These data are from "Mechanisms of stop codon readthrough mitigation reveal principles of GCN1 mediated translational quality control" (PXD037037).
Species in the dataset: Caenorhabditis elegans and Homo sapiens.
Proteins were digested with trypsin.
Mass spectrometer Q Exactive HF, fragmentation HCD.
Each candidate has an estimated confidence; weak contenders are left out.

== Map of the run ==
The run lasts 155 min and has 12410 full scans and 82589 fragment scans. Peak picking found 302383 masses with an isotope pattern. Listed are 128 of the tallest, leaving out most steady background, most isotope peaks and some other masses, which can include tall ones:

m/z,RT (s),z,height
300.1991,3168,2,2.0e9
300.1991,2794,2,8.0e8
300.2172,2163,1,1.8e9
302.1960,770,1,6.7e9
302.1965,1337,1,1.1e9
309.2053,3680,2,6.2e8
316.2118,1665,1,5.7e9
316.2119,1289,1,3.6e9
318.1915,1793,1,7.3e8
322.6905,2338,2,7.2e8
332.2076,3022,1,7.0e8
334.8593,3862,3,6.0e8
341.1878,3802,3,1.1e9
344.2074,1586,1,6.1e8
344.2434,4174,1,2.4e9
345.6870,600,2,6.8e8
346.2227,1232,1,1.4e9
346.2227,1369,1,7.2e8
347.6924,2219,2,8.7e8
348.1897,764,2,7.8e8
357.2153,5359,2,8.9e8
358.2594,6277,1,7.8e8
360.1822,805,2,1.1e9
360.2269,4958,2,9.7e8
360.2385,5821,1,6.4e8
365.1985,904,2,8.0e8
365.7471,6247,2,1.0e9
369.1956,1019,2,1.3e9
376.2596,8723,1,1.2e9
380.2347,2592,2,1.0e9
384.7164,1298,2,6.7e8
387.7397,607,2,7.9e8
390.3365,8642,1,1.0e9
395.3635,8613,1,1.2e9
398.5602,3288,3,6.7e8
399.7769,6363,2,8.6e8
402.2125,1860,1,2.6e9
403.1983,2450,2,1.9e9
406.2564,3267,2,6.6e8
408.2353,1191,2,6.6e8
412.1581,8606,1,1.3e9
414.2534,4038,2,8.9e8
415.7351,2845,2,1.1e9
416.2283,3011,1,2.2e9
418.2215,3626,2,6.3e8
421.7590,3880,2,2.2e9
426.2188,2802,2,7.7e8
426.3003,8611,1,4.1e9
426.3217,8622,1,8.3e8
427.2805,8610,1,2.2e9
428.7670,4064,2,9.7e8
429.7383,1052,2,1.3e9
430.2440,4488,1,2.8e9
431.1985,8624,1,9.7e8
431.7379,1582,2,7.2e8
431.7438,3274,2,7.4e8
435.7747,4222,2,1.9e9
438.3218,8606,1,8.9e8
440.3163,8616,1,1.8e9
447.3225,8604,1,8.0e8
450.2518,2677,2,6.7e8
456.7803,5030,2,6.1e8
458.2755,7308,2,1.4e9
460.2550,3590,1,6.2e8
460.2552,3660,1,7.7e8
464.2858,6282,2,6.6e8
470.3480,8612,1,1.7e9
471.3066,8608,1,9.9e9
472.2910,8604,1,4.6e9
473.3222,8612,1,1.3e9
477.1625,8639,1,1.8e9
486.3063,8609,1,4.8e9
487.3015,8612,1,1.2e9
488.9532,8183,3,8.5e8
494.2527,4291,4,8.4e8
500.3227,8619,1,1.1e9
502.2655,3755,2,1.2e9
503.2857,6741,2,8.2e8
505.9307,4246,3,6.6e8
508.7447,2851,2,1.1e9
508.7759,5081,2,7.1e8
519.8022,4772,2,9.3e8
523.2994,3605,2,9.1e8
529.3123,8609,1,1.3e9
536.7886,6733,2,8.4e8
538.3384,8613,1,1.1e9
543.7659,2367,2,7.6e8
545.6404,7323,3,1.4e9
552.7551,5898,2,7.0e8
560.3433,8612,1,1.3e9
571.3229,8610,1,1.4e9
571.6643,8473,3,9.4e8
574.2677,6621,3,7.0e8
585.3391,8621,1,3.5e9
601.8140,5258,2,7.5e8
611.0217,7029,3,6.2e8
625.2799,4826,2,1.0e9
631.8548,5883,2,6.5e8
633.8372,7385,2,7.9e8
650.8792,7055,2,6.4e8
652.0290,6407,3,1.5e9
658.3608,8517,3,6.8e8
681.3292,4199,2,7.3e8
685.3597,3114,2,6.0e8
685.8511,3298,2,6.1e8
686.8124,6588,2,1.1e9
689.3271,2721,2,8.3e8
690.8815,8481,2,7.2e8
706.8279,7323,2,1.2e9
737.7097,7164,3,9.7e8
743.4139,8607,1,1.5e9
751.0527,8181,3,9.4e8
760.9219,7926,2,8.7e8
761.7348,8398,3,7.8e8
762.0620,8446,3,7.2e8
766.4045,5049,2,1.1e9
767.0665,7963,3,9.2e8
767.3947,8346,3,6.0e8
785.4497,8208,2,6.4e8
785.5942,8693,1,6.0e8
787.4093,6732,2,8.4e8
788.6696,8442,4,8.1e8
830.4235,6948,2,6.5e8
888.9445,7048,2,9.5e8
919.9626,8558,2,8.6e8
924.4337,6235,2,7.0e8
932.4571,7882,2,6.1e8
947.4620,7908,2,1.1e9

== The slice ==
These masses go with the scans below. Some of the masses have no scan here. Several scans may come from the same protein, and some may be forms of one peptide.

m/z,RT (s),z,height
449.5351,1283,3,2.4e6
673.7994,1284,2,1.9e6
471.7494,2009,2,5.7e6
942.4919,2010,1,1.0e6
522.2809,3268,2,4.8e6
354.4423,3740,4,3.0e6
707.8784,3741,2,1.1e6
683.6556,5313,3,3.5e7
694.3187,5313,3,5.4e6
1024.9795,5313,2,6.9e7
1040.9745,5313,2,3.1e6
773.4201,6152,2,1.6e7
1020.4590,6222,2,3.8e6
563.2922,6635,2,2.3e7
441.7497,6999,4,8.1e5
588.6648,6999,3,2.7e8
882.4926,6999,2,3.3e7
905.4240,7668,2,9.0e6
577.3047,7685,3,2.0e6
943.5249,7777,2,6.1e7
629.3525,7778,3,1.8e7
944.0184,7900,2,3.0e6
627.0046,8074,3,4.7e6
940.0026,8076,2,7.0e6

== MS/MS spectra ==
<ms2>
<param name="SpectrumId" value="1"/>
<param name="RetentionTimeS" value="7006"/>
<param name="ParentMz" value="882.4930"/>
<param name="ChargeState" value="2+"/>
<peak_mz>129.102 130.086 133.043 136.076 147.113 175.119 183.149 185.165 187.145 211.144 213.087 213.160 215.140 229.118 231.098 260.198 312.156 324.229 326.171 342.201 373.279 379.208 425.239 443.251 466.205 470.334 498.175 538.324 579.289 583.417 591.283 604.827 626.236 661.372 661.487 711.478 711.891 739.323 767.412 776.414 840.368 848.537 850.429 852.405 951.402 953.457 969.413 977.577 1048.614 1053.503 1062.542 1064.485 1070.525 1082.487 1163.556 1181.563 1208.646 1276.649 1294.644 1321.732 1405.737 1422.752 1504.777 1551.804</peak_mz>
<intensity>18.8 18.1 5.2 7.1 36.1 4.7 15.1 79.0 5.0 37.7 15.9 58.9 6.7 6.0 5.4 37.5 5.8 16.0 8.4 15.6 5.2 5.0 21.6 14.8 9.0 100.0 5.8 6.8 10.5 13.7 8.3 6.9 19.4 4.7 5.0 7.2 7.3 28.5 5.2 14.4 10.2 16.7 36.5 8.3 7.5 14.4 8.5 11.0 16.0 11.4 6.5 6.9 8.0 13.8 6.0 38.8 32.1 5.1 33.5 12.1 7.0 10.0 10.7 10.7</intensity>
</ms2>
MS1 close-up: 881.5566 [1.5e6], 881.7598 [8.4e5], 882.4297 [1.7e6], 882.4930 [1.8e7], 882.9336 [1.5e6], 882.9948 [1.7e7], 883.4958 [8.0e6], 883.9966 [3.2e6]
Explained peaks:
mz,ion
470.33,y4
185.17,a2
213.16,b2
1181.56,b10
211.14,internal-IP
260.20,y2
147.11,y1
1294.64,b11
1208.65,y10
425.24,b4-H2O
129.10,y1-H2O
130.09,y1-NH3
848.54,y7
1048.61,y9
324.23,internal-IPL
213.09,internal-ET-H2O
342.20,b3
183.15,internal-IP-CO
443.25,b4
776.41,y13++
583.42,y5
1321.73,y11
1053.50,b9
977.58,y8
1551.80,y13
1504.78,b13
466.21,internal-AEHQ
591.28,b10++
711.89,y12++
711.48,y6
1405.74,y12-NH3
604.83,y10++
538.32,b5-H2O
215.14,internal-TL
229.12,internal-VE
1163.56,b10-H2O
498.18,internal-C(+57.02)AEH
231.10,internal-ET
133.04,immonium C(cam)
373.28,y3
767.41,y13-H2O++
1276.65,b11-H2O
187.15,internal-TL-CO
379.21,internal-HQI
661.37,y11++
Potential peptides:
- LVETLC(+57.02)AEHQIPLIK (prob. 0.99)
From: Small ribosomal subunit protein eS12 (rps-12, P49196)

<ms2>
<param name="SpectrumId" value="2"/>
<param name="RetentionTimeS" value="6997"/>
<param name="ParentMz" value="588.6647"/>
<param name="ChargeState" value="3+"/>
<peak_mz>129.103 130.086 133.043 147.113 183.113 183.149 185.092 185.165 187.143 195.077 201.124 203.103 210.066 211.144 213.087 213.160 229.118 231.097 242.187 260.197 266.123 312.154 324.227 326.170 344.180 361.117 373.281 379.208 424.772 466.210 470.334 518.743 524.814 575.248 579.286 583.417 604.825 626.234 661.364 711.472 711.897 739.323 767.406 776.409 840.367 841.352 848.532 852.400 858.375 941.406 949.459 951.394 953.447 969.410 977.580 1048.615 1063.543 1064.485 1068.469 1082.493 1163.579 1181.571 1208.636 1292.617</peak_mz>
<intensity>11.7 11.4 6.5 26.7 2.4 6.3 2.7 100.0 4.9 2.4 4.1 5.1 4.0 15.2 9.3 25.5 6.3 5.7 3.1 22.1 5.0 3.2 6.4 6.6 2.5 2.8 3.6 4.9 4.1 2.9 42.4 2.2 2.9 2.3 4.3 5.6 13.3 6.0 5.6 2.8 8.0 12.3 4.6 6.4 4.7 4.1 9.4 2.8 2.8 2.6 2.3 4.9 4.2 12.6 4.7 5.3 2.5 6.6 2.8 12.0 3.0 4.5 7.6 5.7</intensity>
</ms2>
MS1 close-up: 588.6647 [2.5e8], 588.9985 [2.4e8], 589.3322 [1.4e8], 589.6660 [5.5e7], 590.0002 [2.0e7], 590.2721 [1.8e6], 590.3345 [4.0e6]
Same neutral mass as scan 1, at another charge and at about the same time. Recurring here: that scan's y7, y8, y9, y10, y10++, y11++, y12++ and y13++.
Explained peaks:
mz,ion
185.17,a2
470.33,y4
147.11,y1
213.16,b2
260.20,y2
211.14,internal-IP
604.83,y10++
129.10,y1-H2O
130.09,y1-NH3
848.53,y7
213.09,internal-ET-H2O
711.90,y12++
1208.64,y10
326.17,internal-ETL-H2O
133.04,immonium C(cam)
324.23,internal-IPL
776.41,y13++
229.12,internal-VE
183.15,internal-IP-CO
231.10,internal-ET
661.36,y11++
583.42,y5
1048.62,y9
203.10,internal-ET-CO
266.12,internal-HQ
187.14,y3++
379.21,internal-HQI
977.58,y8
767.41,y13-H2O++
1181.57,b10
201.12,internal-VE-CO
424.77,y7++
373.28,y3
242.19,y2-H2O
524.81,y9++
711.47,y6
361.12,internal-C(+57.02)AE
344.18,internal-ETL
Potential peptides:
- LVETLC(+57.02)AEHQIPLIK (prob. 0.99)
From: Small ribosomal subunit protein eS12 (rps-12, P49196)

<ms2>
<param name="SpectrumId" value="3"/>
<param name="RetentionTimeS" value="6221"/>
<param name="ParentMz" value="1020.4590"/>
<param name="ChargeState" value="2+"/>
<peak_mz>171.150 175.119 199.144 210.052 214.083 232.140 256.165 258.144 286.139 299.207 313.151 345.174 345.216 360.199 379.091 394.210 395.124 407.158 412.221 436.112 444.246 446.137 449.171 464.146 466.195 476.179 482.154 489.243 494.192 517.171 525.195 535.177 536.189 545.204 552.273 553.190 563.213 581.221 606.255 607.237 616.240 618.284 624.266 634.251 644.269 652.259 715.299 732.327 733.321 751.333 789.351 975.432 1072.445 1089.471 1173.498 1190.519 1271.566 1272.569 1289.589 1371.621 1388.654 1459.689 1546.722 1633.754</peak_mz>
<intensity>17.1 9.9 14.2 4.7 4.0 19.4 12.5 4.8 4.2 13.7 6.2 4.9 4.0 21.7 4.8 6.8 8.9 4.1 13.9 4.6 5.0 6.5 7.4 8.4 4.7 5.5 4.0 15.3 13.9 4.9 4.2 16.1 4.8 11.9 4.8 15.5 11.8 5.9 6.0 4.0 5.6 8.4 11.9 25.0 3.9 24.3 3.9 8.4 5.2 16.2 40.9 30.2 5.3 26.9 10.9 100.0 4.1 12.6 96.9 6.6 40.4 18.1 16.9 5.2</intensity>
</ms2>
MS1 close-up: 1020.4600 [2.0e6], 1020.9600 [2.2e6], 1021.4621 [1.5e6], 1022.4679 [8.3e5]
Explained peaks:
mz,ion
1190.52,y10
1289.59,y11
789.35,y7
1388.65,y12
975.43,y8
1089.47,y9
634.25,b7-H2O
652.26,b7
360.20,y3
232.14,y2
1459.69,y13
171.15,a2
1546.72,y14
751.33,b8
489.24,y4
199.14,b2
494.19,b5
1272.57,y11-NH3
256.17,b3
624.27,a7
563.21,b6-H2O
1173.50,y10-NH3
175.12,y1
395.12,internal-VGC(+47.98)S
732.33,y6
618.28,y5
1371.62,y12-NH3
581.22,b6
476.18,b5-H2O
1072.45,y9-NH3
1633.75,y15
733.32,b8-H2O
345.17,internal-SSAV
258.14,internal-SAV
466.20,a5
1271.57,y11-H2O
407.16,b4
715.30,y6-NH3
Potential peptides:
- VVGC(+47.98)SSAVVTNWGNEEQGR (prob. 0.90)
From: Small ribosomal subunit protein eS12 (rps-12, P49196)

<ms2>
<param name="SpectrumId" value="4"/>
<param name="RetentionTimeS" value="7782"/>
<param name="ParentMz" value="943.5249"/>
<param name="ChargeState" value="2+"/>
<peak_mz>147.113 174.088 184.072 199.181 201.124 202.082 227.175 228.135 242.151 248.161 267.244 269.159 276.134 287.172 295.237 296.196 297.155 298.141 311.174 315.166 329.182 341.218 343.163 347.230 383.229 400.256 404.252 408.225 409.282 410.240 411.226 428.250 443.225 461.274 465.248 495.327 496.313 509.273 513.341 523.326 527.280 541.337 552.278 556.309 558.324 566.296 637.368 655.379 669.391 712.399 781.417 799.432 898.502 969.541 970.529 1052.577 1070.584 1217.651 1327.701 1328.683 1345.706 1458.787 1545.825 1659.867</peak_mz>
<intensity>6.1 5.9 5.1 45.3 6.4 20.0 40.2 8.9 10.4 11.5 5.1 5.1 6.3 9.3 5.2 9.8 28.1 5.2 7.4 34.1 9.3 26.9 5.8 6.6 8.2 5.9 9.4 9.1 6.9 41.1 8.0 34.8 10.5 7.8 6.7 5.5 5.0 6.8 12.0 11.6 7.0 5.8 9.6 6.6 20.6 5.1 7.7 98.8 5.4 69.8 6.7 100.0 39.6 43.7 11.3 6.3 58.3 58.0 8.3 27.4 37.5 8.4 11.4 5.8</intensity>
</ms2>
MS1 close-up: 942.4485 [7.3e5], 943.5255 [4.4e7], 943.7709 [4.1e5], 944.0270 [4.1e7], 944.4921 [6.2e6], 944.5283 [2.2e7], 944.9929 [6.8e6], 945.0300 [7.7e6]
Explained peaks:
mz,ion
799.43,y9
655.38,y7
712.40,y8
1070.58,y12
1217.65,y13
199.18,a2
969.54,y11
410.24,b4-H2O
227.18,b2
898.50,y10
1345.71,y14
428.25,b4
315.17,internal-INS
297.16,internal-INS-H2O
1328.68,y14-NH3
341.22,b3
558.32,y6
202.08,internal-NS
513.34,a5
523.33,b5-H2O
248.16,y2
1545.83,y16
970.53,b9-H2O
443.23,internal-NSLQ
242.15,internal-LQ
404.25,y4
329.18,internal-SLQ
408.23,internal-PPGGV
228.14,internal-IN
1458.79,y15
1327.70,y14-H2O
411.23,b4-NH3
461.27,y5
637.37,y7-H2O
311.17,internal-PGGV
527.28,y12-NH3++
509.27,internal-PPGGVT
781.42,y9-H2O
347.23,y3
201.12,internal-SL
1052.58,y12-H2O
276.13,internal-QF
147.11,y1
174.09,internal-NS-CO
400.26,a4
1659.87,y17
541.34,b5
669.39,b6
184.07,internal-NS-H2O
Potential peptides:
- LINSLQFTAVSGPPGGVTK (prob. 0.99)
From: Putative phospholipase B-like 1 (Y37D8A.2, Q9XWV2)

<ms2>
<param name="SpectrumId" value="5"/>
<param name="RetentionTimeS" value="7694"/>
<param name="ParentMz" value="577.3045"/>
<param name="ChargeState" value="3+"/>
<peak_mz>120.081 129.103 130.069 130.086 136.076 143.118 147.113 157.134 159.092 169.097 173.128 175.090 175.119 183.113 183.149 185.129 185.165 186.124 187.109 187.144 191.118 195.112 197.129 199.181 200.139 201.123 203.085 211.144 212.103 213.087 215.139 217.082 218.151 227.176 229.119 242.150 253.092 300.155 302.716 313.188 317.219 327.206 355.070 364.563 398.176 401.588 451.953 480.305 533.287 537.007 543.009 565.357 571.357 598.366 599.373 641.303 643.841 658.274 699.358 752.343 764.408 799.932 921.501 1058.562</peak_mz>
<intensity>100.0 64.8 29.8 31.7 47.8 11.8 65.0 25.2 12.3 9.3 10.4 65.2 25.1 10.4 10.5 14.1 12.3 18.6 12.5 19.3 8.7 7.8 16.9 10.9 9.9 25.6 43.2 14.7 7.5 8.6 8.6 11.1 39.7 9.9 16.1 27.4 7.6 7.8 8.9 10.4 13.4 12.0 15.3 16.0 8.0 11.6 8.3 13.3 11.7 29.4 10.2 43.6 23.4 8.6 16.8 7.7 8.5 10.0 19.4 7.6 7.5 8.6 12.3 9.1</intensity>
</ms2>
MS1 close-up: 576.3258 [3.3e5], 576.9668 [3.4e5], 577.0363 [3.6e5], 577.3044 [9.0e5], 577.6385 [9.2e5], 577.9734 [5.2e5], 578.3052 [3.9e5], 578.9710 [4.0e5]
Explained peaks:
mz,ion
120.08,immonium F
175.09,a2
147.11,y1
129.10,y1-H2O
203.09,b2
218.15,y2
130.09,y1-NH3
201.12,y2-NH3
699.36,y12-NH3++
317.22,y3
921.50,y8
533.29,y5
313.19,internal-ALQ
200.14,y2-H2O
1058.56,y9
799.93,y14++
643.84,y11++
300.16,internal-EVA
764.41,y13++
Potential peptides:
- MALQIDHFQISEVAK (prob. 0.99)
From: Intron-binding protein aquarius (emb-4, Q9U1Q7)

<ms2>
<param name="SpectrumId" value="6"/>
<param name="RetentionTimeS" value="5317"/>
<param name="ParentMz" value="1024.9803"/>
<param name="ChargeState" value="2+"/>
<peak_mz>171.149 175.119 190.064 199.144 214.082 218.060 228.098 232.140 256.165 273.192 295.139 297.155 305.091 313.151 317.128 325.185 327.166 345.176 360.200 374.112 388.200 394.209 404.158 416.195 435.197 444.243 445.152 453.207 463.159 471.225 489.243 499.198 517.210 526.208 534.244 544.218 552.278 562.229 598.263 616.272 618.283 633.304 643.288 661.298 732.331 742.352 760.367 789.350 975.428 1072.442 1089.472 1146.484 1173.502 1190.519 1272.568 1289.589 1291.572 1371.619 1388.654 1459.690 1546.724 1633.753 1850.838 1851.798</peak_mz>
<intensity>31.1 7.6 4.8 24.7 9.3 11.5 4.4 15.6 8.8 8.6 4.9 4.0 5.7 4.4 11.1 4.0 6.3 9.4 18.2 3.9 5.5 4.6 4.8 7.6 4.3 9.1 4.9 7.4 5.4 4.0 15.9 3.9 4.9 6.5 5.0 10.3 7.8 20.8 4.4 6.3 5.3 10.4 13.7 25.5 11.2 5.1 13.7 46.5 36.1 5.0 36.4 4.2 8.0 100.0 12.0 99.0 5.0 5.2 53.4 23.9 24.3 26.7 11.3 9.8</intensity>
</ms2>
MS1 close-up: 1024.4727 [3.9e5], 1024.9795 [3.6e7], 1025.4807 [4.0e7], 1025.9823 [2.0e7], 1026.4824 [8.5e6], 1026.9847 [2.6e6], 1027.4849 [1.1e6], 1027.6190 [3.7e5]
Against scan 3, this peptide measures about 9.04 Da heavier. Recurring here: scan 3's y8, y9, y10, y11, y12, y13, y14 and y15. Moved by the same mass: that scan's b4 to 416.20, b7 to 661.30, b8 to 760.37.
Explained peaks:
mz,ion
1190.52,y10
1289.59,y11
1388.65,y12
789.35,y7
1089.47,y9
975.43,y8
171.15,a2
1633.75,y15
661.30,b7
199.14,b2
1546.72,y14
1459.69,y13
360.20,y3
489.24,y4
232.14,y2
643.29,b7-H2O
760.37,b8
1272.57,y11-NH3
218.06,internal-GC(+57.02)
732.33,y6
317.13,internal-VGC(+57.02)
633.30,a7
345.18,internal-SSAV
256.17,b3
1173.50,y10-NH3
175.12,y1
416.20,b4
305.09,internal-GC(+57.02)S
388.20,a4
618.28,y5
1371.62,y12-NH3
742.35,b8-H2O
1072.44,y9-NH3
404.16,internal-VGC(+57.02)S
190.06,internal-GC(+57.02)-CO
Potential peptides:
- VVGC(+57.02)SSAVVTNWGNEEQGR (prob. 0.99)
From: Small ribosomal subunit protein eS12 (rps-12, P49196)

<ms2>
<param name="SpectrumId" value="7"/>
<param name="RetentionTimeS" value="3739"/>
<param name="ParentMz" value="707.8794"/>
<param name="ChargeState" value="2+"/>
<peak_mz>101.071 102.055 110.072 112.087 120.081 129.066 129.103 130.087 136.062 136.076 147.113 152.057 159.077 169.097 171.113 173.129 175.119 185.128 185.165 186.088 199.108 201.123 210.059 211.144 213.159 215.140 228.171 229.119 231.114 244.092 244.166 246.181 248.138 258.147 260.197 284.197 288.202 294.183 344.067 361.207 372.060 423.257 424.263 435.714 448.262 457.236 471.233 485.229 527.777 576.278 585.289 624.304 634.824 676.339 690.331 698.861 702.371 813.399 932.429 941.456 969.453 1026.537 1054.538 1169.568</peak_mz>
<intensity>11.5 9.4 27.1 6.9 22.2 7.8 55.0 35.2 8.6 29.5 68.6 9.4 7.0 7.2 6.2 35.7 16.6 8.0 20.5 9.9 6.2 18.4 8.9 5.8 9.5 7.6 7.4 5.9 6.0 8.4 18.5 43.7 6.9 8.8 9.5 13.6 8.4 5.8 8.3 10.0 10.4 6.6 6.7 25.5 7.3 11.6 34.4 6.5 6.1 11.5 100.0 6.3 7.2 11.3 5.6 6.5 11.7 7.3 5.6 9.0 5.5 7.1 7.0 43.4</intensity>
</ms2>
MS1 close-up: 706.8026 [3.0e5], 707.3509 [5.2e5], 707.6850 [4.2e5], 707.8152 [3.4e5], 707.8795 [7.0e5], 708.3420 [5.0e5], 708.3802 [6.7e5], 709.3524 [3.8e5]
Explained peaks:
mz,ion
585.29,b11++
147.11,y1
129.10,y1-H2O
246.18,y2
1169.57,b11
173.13,a2
130.09,y1-NH3
471.23,b9++
110.07,immonium H
435.71,b8++
120.08,immonium F
201.12,b2
101.07,internal-GA-CO
576.28,b11-H2O++
676.34,b6
361.21,y3
941.46,b9
258.15,b3
185.13,internal-AI
129.07,internal-GA
228.17,y2-H2O
813.40,b7
634.82,b12++
1054.54,b10
112.09,immonium R-NH3
698.86,p-H2O++
171.11,internal-LG
527.78,b10++
229.12,internal-ID
Potential peptides:
- SLGFRDHGAIDVK (prob. 0.99)
From: Putative phospholipase B-like 1 (Y37D8A.2, Q9XWV2)

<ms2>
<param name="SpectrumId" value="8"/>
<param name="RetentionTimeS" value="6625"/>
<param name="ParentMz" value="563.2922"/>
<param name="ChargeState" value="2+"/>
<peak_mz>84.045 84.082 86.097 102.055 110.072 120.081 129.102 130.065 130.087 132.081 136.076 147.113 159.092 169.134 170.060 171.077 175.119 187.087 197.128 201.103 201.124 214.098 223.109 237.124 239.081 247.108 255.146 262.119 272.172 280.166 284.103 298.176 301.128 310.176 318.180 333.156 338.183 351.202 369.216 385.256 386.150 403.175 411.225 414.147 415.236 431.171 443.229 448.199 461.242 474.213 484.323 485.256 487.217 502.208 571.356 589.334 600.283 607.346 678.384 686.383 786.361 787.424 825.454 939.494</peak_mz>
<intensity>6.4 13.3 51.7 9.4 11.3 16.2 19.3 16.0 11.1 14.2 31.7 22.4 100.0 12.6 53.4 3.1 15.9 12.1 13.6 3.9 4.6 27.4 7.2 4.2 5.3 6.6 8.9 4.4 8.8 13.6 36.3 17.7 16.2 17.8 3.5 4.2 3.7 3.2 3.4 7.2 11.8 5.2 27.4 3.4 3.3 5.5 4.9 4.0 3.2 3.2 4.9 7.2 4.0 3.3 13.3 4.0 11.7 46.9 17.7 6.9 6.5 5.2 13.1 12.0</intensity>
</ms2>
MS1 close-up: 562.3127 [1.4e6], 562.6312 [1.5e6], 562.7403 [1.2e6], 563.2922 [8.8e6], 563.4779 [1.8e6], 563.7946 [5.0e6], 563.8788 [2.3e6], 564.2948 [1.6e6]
Explained peaks:
mz,ion
159.09,immonium W
607.35,y5
284.10,b2-NH3
136.08,immonium Y
411.23,y3
147.11,y1
129.10,y1-H2O
310.18,y2
298.18,internal-PVT
678.38,y6
120.08,immonium F
301.13,b2
197.13,internal-PV
280.17,internal-PVT-H2O
84.08,immonium K-NH3
825.45,y7
169.13,internal-PV-CO
939.49,y8
130.09,y1-NH3
431.17,b3-NH3
201.12,internal-VT
262.12,internal-NF
333.16,internal-NFA
448.20,b3
589.33,y5-H2O
369.22,internal-APVT
502.21,b4-NH3
415.24,internal-FAPV
461.24,y8-H2O++
Potential peptides:
- WNFAPVTYK (prob. 0.99)
From: Putative phospholipase B-like 1 (Y37D8A.2, Q9XWV2)
Probable second peptide in the scan: KGDGEIEGLTDSVLPR [z=3] - y1 175.12, y2 272.17, y3 385.26, y4 484.32, b5 487.22, y5 571.36, y6 686.38, b8 786.36

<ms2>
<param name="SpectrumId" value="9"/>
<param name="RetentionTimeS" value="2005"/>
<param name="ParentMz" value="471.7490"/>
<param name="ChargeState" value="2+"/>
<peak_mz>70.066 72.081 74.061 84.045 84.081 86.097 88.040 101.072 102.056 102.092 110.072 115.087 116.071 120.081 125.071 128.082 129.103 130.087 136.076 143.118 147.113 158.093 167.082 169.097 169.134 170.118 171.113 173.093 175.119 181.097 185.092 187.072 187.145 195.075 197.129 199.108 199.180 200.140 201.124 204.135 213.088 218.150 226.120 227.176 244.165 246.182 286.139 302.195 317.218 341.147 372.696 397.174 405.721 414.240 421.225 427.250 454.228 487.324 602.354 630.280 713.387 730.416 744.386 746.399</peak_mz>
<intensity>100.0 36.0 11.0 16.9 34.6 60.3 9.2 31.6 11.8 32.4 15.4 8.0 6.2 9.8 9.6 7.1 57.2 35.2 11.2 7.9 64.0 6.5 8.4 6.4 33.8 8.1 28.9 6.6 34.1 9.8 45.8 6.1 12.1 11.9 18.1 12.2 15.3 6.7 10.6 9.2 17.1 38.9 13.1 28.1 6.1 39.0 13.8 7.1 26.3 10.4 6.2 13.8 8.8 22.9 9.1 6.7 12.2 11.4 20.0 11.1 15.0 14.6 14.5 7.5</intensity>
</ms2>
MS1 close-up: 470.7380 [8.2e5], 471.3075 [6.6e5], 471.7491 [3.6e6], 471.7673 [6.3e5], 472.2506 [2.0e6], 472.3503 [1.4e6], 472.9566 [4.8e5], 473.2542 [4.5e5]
Explained peaks:
mz,ion
70.07,immonium P
147.11,y1
129.10,y1-H2O
185.09,a2
218.15,y2
72.08,immonium V
130.09,y1-NH3
84.08,immonium K-NH3
101.07,immonium Q
171.11,internal-AV
317.22,y3
414.24,y8++
602.35,y6
213.09,b2
84.05,immonium Q-NH3
713.39,y7-NH3
730.42,y7
286.14,internal-DAV
226.12,internal-PQ
195.08,b2-H2O
487.32,y5
201.12,y2-NH3
341.15,b3
88.04,a1
405.72,y8-NH3++
143.12,internal-AV-CO
200.14,y2-H2O
244.17,y5++
187.07,internal-DA
Potential peptides:
- DPQDAVVAK (prob. 0.99)
From: UBC core domain-containing protein (ubc-20, Q9TZ69)

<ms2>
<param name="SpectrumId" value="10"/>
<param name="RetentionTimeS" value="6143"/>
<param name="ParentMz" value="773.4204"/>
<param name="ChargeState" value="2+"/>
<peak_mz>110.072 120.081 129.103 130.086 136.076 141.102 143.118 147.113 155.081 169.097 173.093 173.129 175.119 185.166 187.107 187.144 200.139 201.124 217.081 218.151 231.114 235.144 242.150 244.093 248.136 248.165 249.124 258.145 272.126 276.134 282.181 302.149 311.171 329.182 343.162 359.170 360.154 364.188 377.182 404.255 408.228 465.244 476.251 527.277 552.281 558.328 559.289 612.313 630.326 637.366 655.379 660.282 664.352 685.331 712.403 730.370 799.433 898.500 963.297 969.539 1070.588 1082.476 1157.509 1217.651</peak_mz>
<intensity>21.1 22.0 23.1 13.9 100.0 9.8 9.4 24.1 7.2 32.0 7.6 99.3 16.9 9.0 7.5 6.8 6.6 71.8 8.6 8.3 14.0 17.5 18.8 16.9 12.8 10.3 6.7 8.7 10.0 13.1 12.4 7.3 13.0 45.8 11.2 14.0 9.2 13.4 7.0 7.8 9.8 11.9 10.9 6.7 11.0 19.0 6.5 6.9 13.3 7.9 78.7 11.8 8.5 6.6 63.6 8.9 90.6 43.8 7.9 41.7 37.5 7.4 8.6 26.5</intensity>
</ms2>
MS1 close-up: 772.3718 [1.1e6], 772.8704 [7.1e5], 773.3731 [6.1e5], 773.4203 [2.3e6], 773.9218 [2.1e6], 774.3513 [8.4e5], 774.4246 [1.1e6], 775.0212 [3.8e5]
Compared with scan 4, the neutral mass is about 340.21 Da lighter. Recurring here: scan 4's y6, y7, y8, y9, y10, y11, y12 and y13. Shifted by that mass: scan 4's b5 to 201.12 (b2 here), b6 to 329.18 (b3 here).
Explained peaks:
mz,ion
173.13,a2
799.43,y9
655.38,y7
201.12,b2
712.40,y8
329.18,b3
898.50,y10
969.54,y11
1070.59,y12
169.10,internal-VS-H2O
1217.65,y13
147.11,y1
129.10,y1-H2O
120.08,immonium F
558.33,y6
242.15,internal-LQ
231.11,internal-FT-H2O
359.17,internal-QFT-H2O
130.09,y1-NH3
630.33,b6-H2O
276.13,internal-QF
311.17,b3-H2O
476.25,b4
408.23,internal-PPGGV
258.15,internal-AVS
664.35,y14-H2O++
637.37,y7-H2O
404.26,y4
173.09,internal-TA
187.11,internal-VS
155.08,internal-GP
377.18,internal-QFT
249.12,internal-FT
559.29,b5-H2O
Potential peptides:
- SLQFTAVSGPPGGVTK (prob. 0.99)
From: Putative phospholipase B-like 1 (Y37D8A.2, Q9XWV2)

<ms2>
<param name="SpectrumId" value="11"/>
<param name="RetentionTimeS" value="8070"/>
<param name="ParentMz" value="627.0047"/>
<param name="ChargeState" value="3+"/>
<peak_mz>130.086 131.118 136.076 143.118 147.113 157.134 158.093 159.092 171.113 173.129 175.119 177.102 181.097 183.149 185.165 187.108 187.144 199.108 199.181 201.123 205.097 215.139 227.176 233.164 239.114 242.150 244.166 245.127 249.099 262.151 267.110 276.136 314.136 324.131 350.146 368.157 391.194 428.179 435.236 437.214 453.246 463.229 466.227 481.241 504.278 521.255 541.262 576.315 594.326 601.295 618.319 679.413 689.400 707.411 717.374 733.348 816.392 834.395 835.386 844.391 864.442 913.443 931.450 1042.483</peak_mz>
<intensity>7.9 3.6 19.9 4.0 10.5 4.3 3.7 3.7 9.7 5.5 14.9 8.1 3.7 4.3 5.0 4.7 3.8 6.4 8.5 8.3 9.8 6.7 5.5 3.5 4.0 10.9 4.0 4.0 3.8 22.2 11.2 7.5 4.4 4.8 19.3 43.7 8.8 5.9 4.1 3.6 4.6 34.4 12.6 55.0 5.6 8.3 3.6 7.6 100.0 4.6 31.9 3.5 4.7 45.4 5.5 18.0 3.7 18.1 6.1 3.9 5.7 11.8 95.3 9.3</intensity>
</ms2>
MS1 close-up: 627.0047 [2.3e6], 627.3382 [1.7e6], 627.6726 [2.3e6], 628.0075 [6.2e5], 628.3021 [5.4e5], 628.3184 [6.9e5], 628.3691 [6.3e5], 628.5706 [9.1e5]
Explained peaks:
mz,ion
594.33,b5
931.45,y8
481.24,b4
707.41,b6
368.16,b3
463.23,b4-H2O
618.32,y5
262.15,y2
350.15,b3-H2O
834.40,y7
733.35,y6
175.12,y1
466.23,y8++
913.44,y8-H2O
267.11,b2
242.15,internal-LQ
171.11,internal-PT-CO
1042.48,y9-NH3
391.19,y3
199.18,internal-IL-CO
521.26,y9-H2O++
576.32,b5-H2O
215.14,internal-TI
199.11,internal-PT
428.18,internal-PTDN
504.28,y4
227.18,internal-IL
689.40,b6-H2O
453.25,a4
601.30,y5-NH3
314.14,internal-PTD
245.13,y2-NH3
239.11,a2
187.14,internal-TI-CO
249.10,b2-H2O
158.09,y1-NH3
816.39,y7-H2O
181.10,internal-PT-H2O
541.26,internal-PTDNI
679.41,a6
Potential peptides:
- (+42.01)-SHTILLLQPTDNIESR (prob. 0.99)
From: Enhancer of rudimentary homolog (erh-1, Q22640)

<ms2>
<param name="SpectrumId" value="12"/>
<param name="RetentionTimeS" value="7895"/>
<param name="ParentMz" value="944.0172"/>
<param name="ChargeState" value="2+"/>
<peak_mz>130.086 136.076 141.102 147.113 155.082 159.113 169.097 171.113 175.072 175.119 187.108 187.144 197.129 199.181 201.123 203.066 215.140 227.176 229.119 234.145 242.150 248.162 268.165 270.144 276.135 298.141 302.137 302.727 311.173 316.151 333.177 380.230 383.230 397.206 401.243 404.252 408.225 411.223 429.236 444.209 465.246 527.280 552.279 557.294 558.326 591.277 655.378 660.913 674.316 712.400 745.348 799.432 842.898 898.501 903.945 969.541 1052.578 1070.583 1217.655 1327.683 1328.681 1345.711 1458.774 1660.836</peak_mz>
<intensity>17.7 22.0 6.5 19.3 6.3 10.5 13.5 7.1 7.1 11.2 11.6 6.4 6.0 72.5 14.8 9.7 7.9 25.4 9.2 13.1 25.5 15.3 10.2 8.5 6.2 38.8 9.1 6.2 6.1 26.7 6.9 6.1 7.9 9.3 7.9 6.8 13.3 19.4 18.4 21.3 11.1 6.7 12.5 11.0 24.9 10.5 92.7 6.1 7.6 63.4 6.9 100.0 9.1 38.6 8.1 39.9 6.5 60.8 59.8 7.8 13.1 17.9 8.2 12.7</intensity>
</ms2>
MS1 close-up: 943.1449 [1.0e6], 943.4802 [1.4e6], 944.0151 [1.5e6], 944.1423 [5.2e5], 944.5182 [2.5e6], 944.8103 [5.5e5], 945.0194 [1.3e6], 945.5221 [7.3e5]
Relative to scan 4, the neutral mass is about 0.98 Da heavier. The peaks in common include scan 4's y7, y8, y9, y10, y11, y12, y13 and y14. Moved by the same mass: scan 4's b4 to 429.24.
Explained peaks:
mz,ion
799.43,y9
655.38,y7
199.18,a2
712.40,y8
1070.58,y12
1217.66,y13
969.54,y11
298.14,internal-IN(+0.98)S-H2O
898.50,y10
316.15,internal-IN(+0.98)S
242.15,internal-LQ
227.18,b2
558.33,y6
444.21,internal-N(+0.98)SLQ
411.22,b4-H2O
147.11,y1
429.24,b4
1345.71,y14
130.09,y1-NH3
248.16,y2
201.12,internal-SL
169.10,internal-VS-H2O
408.23,internal-PPGGV
1328.68,y14-NH3
187.11,internal-VS
159.11,internal-VS-CO
203.07,internal-N(+0.98)S
229.12,internal-IN(+0.98)
401.24,a4
175.07,internal-N(+0.98)S-CO
171.11,internal-AV
404.25,y4
527.28,y12-NH3++
1052.58,y12-H2O
155.08,internal-GP
276.14,internal-QF
311.17,internal-PGGV
Potential peptides:
- LIN(+0.98)SLQFTAVSGPPGGVTK (prob. 0.98)
From: Putative phospholipase B-like 1 (Y37D8A.2, Q9XWV2)

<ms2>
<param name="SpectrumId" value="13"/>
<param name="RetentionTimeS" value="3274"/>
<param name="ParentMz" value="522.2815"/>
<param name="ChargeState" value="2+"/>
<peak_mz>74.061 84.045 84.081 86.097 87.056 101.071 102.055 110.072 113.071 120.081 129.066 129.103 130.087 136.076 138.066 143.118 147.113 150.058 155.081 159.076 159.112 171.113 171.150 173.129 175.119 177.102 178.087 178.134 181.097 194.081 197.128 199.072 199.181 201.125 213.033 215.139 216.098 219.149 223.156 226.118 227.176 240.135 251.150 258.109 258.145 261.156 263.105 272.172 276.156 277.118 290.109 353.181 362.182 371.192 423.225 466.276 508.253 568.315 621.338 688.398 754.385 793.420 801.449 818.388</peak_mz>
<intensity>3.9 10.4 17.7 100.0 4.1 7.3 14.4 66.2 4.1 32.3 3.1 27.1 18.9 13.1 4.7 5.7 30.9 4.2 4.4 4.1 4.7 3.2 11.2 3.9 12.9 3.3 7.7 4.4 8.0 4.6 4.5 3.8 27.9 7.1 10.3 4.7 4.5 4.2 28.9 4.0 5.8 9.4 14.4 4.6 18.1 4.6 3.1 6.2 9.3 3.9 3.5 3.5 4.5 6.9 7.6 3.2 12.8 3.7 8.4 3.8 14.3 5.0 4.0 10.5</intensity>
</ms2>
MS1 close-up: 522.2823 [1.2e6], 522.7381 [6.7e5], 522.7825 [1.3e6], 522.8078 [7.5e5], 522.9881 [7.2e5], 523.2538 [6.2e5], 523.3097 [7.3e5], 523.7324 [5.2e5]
Explained peaks:
mz,ion
86.10,immonium L/I
110.07,immonium H
120.08,immonium F
147.11,y1
223.16,a2
129.10,y1-H2O
130.09,y1-NH3
258.15,y2-H2O
84.08,immonium K-NH3
102.06,immonium E
251.15,b2
508.25,b4
84.05,immonium E-H2O
276.16,y2
621.34,b5
423.23,y3
101.07,immonium Q
371.19,internal-IEQ
793.42,y6
258.11,internal-EQ
362.18,b3-H2O
277.12,internal-FE
353.18,internal-IEQ-H2O
Potential peptides:
- HIEQIFEK (prob. 0.99)
From: Intron-binding protein aquarius (emb-4, Q9U1Q7)

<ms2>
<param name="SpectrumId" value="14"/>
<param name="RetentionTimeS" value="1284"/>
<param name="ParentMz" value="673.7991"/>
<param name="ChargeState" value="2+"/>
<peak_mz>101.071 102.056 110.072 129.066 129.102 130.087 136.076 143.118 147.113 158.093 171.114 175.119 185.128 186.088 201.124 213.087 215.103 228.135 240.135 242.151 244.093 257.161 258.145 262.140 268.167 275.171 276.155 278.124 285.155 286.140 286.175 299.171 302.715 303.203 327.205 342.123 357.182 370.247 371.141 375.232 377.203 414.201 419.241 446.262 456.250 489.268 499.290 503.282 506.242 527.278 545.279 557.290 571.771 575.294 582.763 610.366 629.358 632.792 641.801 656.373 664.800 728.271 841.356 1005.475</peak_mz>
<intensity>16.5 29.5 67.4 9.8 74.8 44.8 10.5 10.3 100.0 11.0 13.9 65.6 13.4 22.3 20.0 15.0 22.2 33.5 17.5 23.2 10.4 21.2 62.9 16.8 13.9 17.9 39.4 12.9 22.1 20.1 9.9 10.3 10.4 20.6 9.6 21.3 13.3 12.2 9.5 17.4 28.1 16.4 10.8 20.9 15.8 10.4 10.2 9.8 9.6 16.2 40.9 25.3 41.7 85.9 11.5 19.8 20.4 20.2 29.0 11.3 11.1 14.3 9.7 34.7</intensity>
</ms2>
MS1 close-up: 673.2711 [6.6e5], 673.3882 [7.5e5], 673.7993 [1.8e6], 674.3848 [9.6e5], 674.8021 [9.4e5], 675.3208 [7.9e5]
Explained peaks:
mz,ion
147.11,y1
129.10,y1-H2O
110.07,immonium H
258.15,y2-H2O
130.09,y1-NH3
571.77,y10++
276.16,y2
1005.48,y9
102.06,immonium E
641.80,p-CH4SO++
377.20,y3
342.12,b3
728.27,b7
278.12,b3-CH4SO
664.80,p-H2O++
841.36,b8
506.24,y4
Potential peptides:
- M(+15.99)GHGEEALETEK (prob. 0.99)
From: Intron-binding protein aquarius (emb-4, Q9U1Q7)

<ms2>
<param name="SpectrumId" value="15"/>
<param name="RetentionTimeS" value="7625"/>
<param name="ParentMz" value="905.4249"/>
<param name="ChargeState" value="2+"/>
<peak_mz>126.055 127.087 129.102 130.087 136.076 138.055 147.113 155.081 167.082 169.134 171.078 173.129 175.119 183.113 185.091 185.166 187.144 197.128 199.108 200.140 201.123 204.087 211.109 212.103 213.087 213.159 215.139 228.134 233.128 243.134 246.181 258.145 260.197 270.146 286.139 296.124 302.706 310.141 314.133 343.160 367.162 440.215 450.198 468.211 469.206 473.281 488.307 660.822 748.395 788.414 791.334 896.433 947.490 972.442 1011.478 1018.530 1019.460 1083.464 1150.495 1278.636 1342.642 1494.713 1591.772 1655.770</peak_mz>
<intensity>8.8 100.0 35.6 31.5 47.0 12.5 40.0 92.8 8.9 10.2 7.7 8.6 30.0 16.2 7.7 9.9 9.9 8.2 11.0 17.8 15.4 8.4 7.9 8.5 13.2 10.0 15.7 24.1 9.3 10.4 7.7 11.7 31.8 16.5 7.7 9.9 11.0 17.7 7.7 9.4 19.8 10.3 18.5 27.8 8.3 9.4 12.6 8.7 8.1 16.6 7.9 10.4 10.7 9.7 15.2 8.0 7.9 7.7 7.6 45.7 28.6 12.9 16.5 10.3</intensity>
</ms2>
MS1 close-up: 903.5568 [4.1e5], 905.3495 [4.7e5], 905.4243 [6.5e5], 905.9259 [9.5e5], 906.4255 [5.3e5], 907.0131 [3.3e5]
Explained peaks:
mz,ion
127.09,a2
155.08,b2
136.08,immonium Y
1278.64,y12-CH4SO
147.11,y1
129.10,y1-H2O
260.20,y2
130.09,y1-NH3
1342.64,y12
468.21,b5
367.16,b4
450.20,b5-H2O
310.14,internal-PPD
1591.77,y15-CH4SO
1011.48,y9
213.09,internal-PD
1494.71,y14-CH4SO
488.31,y4
199.11,internal-TP
947.49,y9-CH4SO
896.43,p-H2O++
440.22,a5
1655.77,y15
296.12,internal-PDT-H2O
314.13,internal-PDT
185.09,internal-PD-CO
Potential peptides:
- GPPDTPYAGGM(+15.99)FDLDIK (prob. 0.90)
From: UBC core domain-containing protein (ubc-20, Q9TZ69)

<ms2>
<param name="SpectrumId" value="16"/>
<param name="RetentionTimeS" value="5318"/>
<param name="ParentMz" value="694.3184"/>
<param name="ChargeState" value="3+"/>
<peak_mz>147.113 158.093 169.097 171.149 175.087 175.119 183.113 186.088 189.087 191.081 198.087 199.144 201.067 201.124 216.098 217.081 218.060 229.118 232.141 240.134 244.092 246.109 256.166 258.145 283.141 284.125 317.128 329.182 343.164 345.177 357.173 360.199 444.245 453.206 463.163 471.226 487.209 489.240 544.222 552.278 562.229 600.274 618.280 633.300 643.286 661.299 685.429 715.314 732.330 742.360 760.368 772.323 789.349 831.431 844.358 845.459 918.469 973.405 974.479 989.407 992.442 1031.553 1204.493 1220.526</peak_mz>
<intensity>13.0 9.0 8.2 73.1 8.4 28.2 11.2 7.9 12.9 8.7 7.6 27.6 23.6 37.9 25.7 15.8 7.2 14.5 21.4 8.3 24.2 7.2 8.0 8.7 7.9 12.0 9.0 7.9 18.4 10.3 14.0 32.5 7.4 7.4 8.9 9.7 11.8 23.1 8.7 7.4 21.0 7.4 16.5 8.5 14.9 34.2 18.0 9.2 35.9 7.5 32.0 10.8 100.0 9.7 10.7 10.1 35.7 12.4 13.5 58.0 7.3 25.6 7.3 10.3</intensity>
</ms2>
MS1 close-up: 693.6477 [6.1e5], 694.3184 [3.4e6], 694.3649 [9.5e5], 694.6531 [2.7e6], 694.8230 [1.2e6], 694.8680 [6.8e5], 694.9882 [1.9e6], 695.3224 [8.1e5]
Against scan 6, this peptide measures about 31.99 Da heavier. The peaks in common include that scan's b8, y1, y2, y3, y4, y5, y6 and y7.
Explained peaks:
mz,ion
789.35,y7
171.15,a2
989.41,y8-H2O
201.12,internal-VT
732.33,y6
661.30,b7
360.20,y3
760.37,b8
175.12,y1
199.14,b2
216.10,internal-TN
244.09,internal-NE
489.24,y4
232.14,y2
618.28,y5
643.29,b7-H2O
183.11,internal-VT-H2O
772.32,y7-NH3
345.18,internal-SSAV
471.23,y4-H2O
158.09,y1-NH3
317.13,internal-VGC(+57.02)
258.15,internal-SAV
633.30,a7
240.13,internal-SAV-H2O
256.17,b3
186.09,internal-QG
198.09,internal-TN-H2O
742.36,b8-H2O
600.27,y5-H2O
1204.49,y10-H2O
246.11,internal-SSA
218.06,internal-GC(+57.02)
Potential peptides:
- VVGC(+57.02)SSAVVTNW(+31.99)GNEEQGR (prob. 0.85)
From: Small ribosomal subunit protein eS12 (rps-12, P49196)

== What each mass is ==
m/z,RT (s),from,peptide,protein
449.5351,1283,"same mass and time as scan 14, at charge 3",M(+15.99)GHGEEALETEK,emb-4
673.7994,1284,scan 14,M(+15.99)GHGEEALETEK,emb-4
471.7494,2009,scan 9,DPQDAVVAK,ubc-20
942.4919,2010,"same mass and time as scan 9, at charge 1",DPQDAVVAK,ubc-20
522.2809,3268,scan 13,HIEQIFEK,emb-4
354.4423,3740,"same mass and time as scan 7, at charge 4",SLGFRDHGAIDVK,Y37D8A.2
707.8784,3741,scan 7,SLGFRDHGAIDVK,Y37D8A.2
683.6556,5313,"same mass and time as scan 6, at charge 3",VVGC(+57.02)SSAVVTNWGNEEQGR,rps-12
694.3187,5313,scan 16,VVGC(+57.02)SSAVVTNW(+31.99)GNEEQGR,rps-12
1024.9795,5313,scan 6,VVGC(+57.02)SSAVVTNWGNEEQGR,rps-12
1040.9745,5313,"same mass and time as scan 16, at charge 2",VVGC(+57.02)SSAVVTNW(+31.99)GNEEQGR,rps-12
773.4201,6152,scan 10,SLQFTAVSGPPGGVTK,Y37D8A.2
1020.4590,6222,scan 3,VVGC(+47.98)SSAVVTNWGNEEQGR,rps-12
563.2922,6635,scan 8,WNFAPVTYK,Y37D8A.2
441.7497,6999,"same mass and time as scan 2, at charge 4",LVETLC(+57.02)AEHQIPLIK,rps-12
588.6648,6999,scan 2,LVETLC(+57.02)AEHQIPLIK,rps-12
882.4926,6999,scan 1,LVETLC(+57.02)AEHQIPLIK,rps-12
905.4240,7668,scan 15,GPPDTPYAGGM(+15.99)FDLDIK,ubc-20
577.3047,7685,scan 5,MALQIDHFQISEVAK,emb-4
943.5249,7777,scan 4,LINSLQFTAVSGPPGGVTK,Y37D8A.2
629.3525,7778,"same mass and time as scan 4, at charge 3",LINSLQFTAVSGPPGGVTK,Y37D8A.2
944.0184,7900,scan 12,LIN(+0.98)SLQFTAVSGPPGGVTK,Y37D8A.2
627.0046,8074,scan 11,(+42.01)-SHTILLLQPTDNIESR,erh-1
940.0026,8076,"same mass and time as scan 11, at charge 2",(+42.01)-SHTILLLQPTDNIESR,erh-1

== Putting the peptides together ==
- Scans 1, 2, 3, 6 and 16: 2 peptides of Small ribosomal subunit protein eS12 (rps-12, P49196). These scans cover residues 72-86 and 111-129 of its 140 residues.
- Scans 4, 7, 8, 10 and 12: 4 peptides of Putative phospholipase B-like 1 (Y37D8A.2, Q9XWV2). These scans cover residues 480-492, 498-516 and 541-549 of its 571 residues.
- Scans 5, 13 and 14: 3 peptides of Intron-binding protein aquarius (emb-4, Q9U1Q7). These scans cover residues 521-535, 883-894 and 1002-1009 of its 1467 residues.
- Scans 9 and 15: 2 peptides of UBC core domain-containing protein (ubc-20, Q9TZ69). These scans cover residues 45-61 and 124-132 of its 199 residues.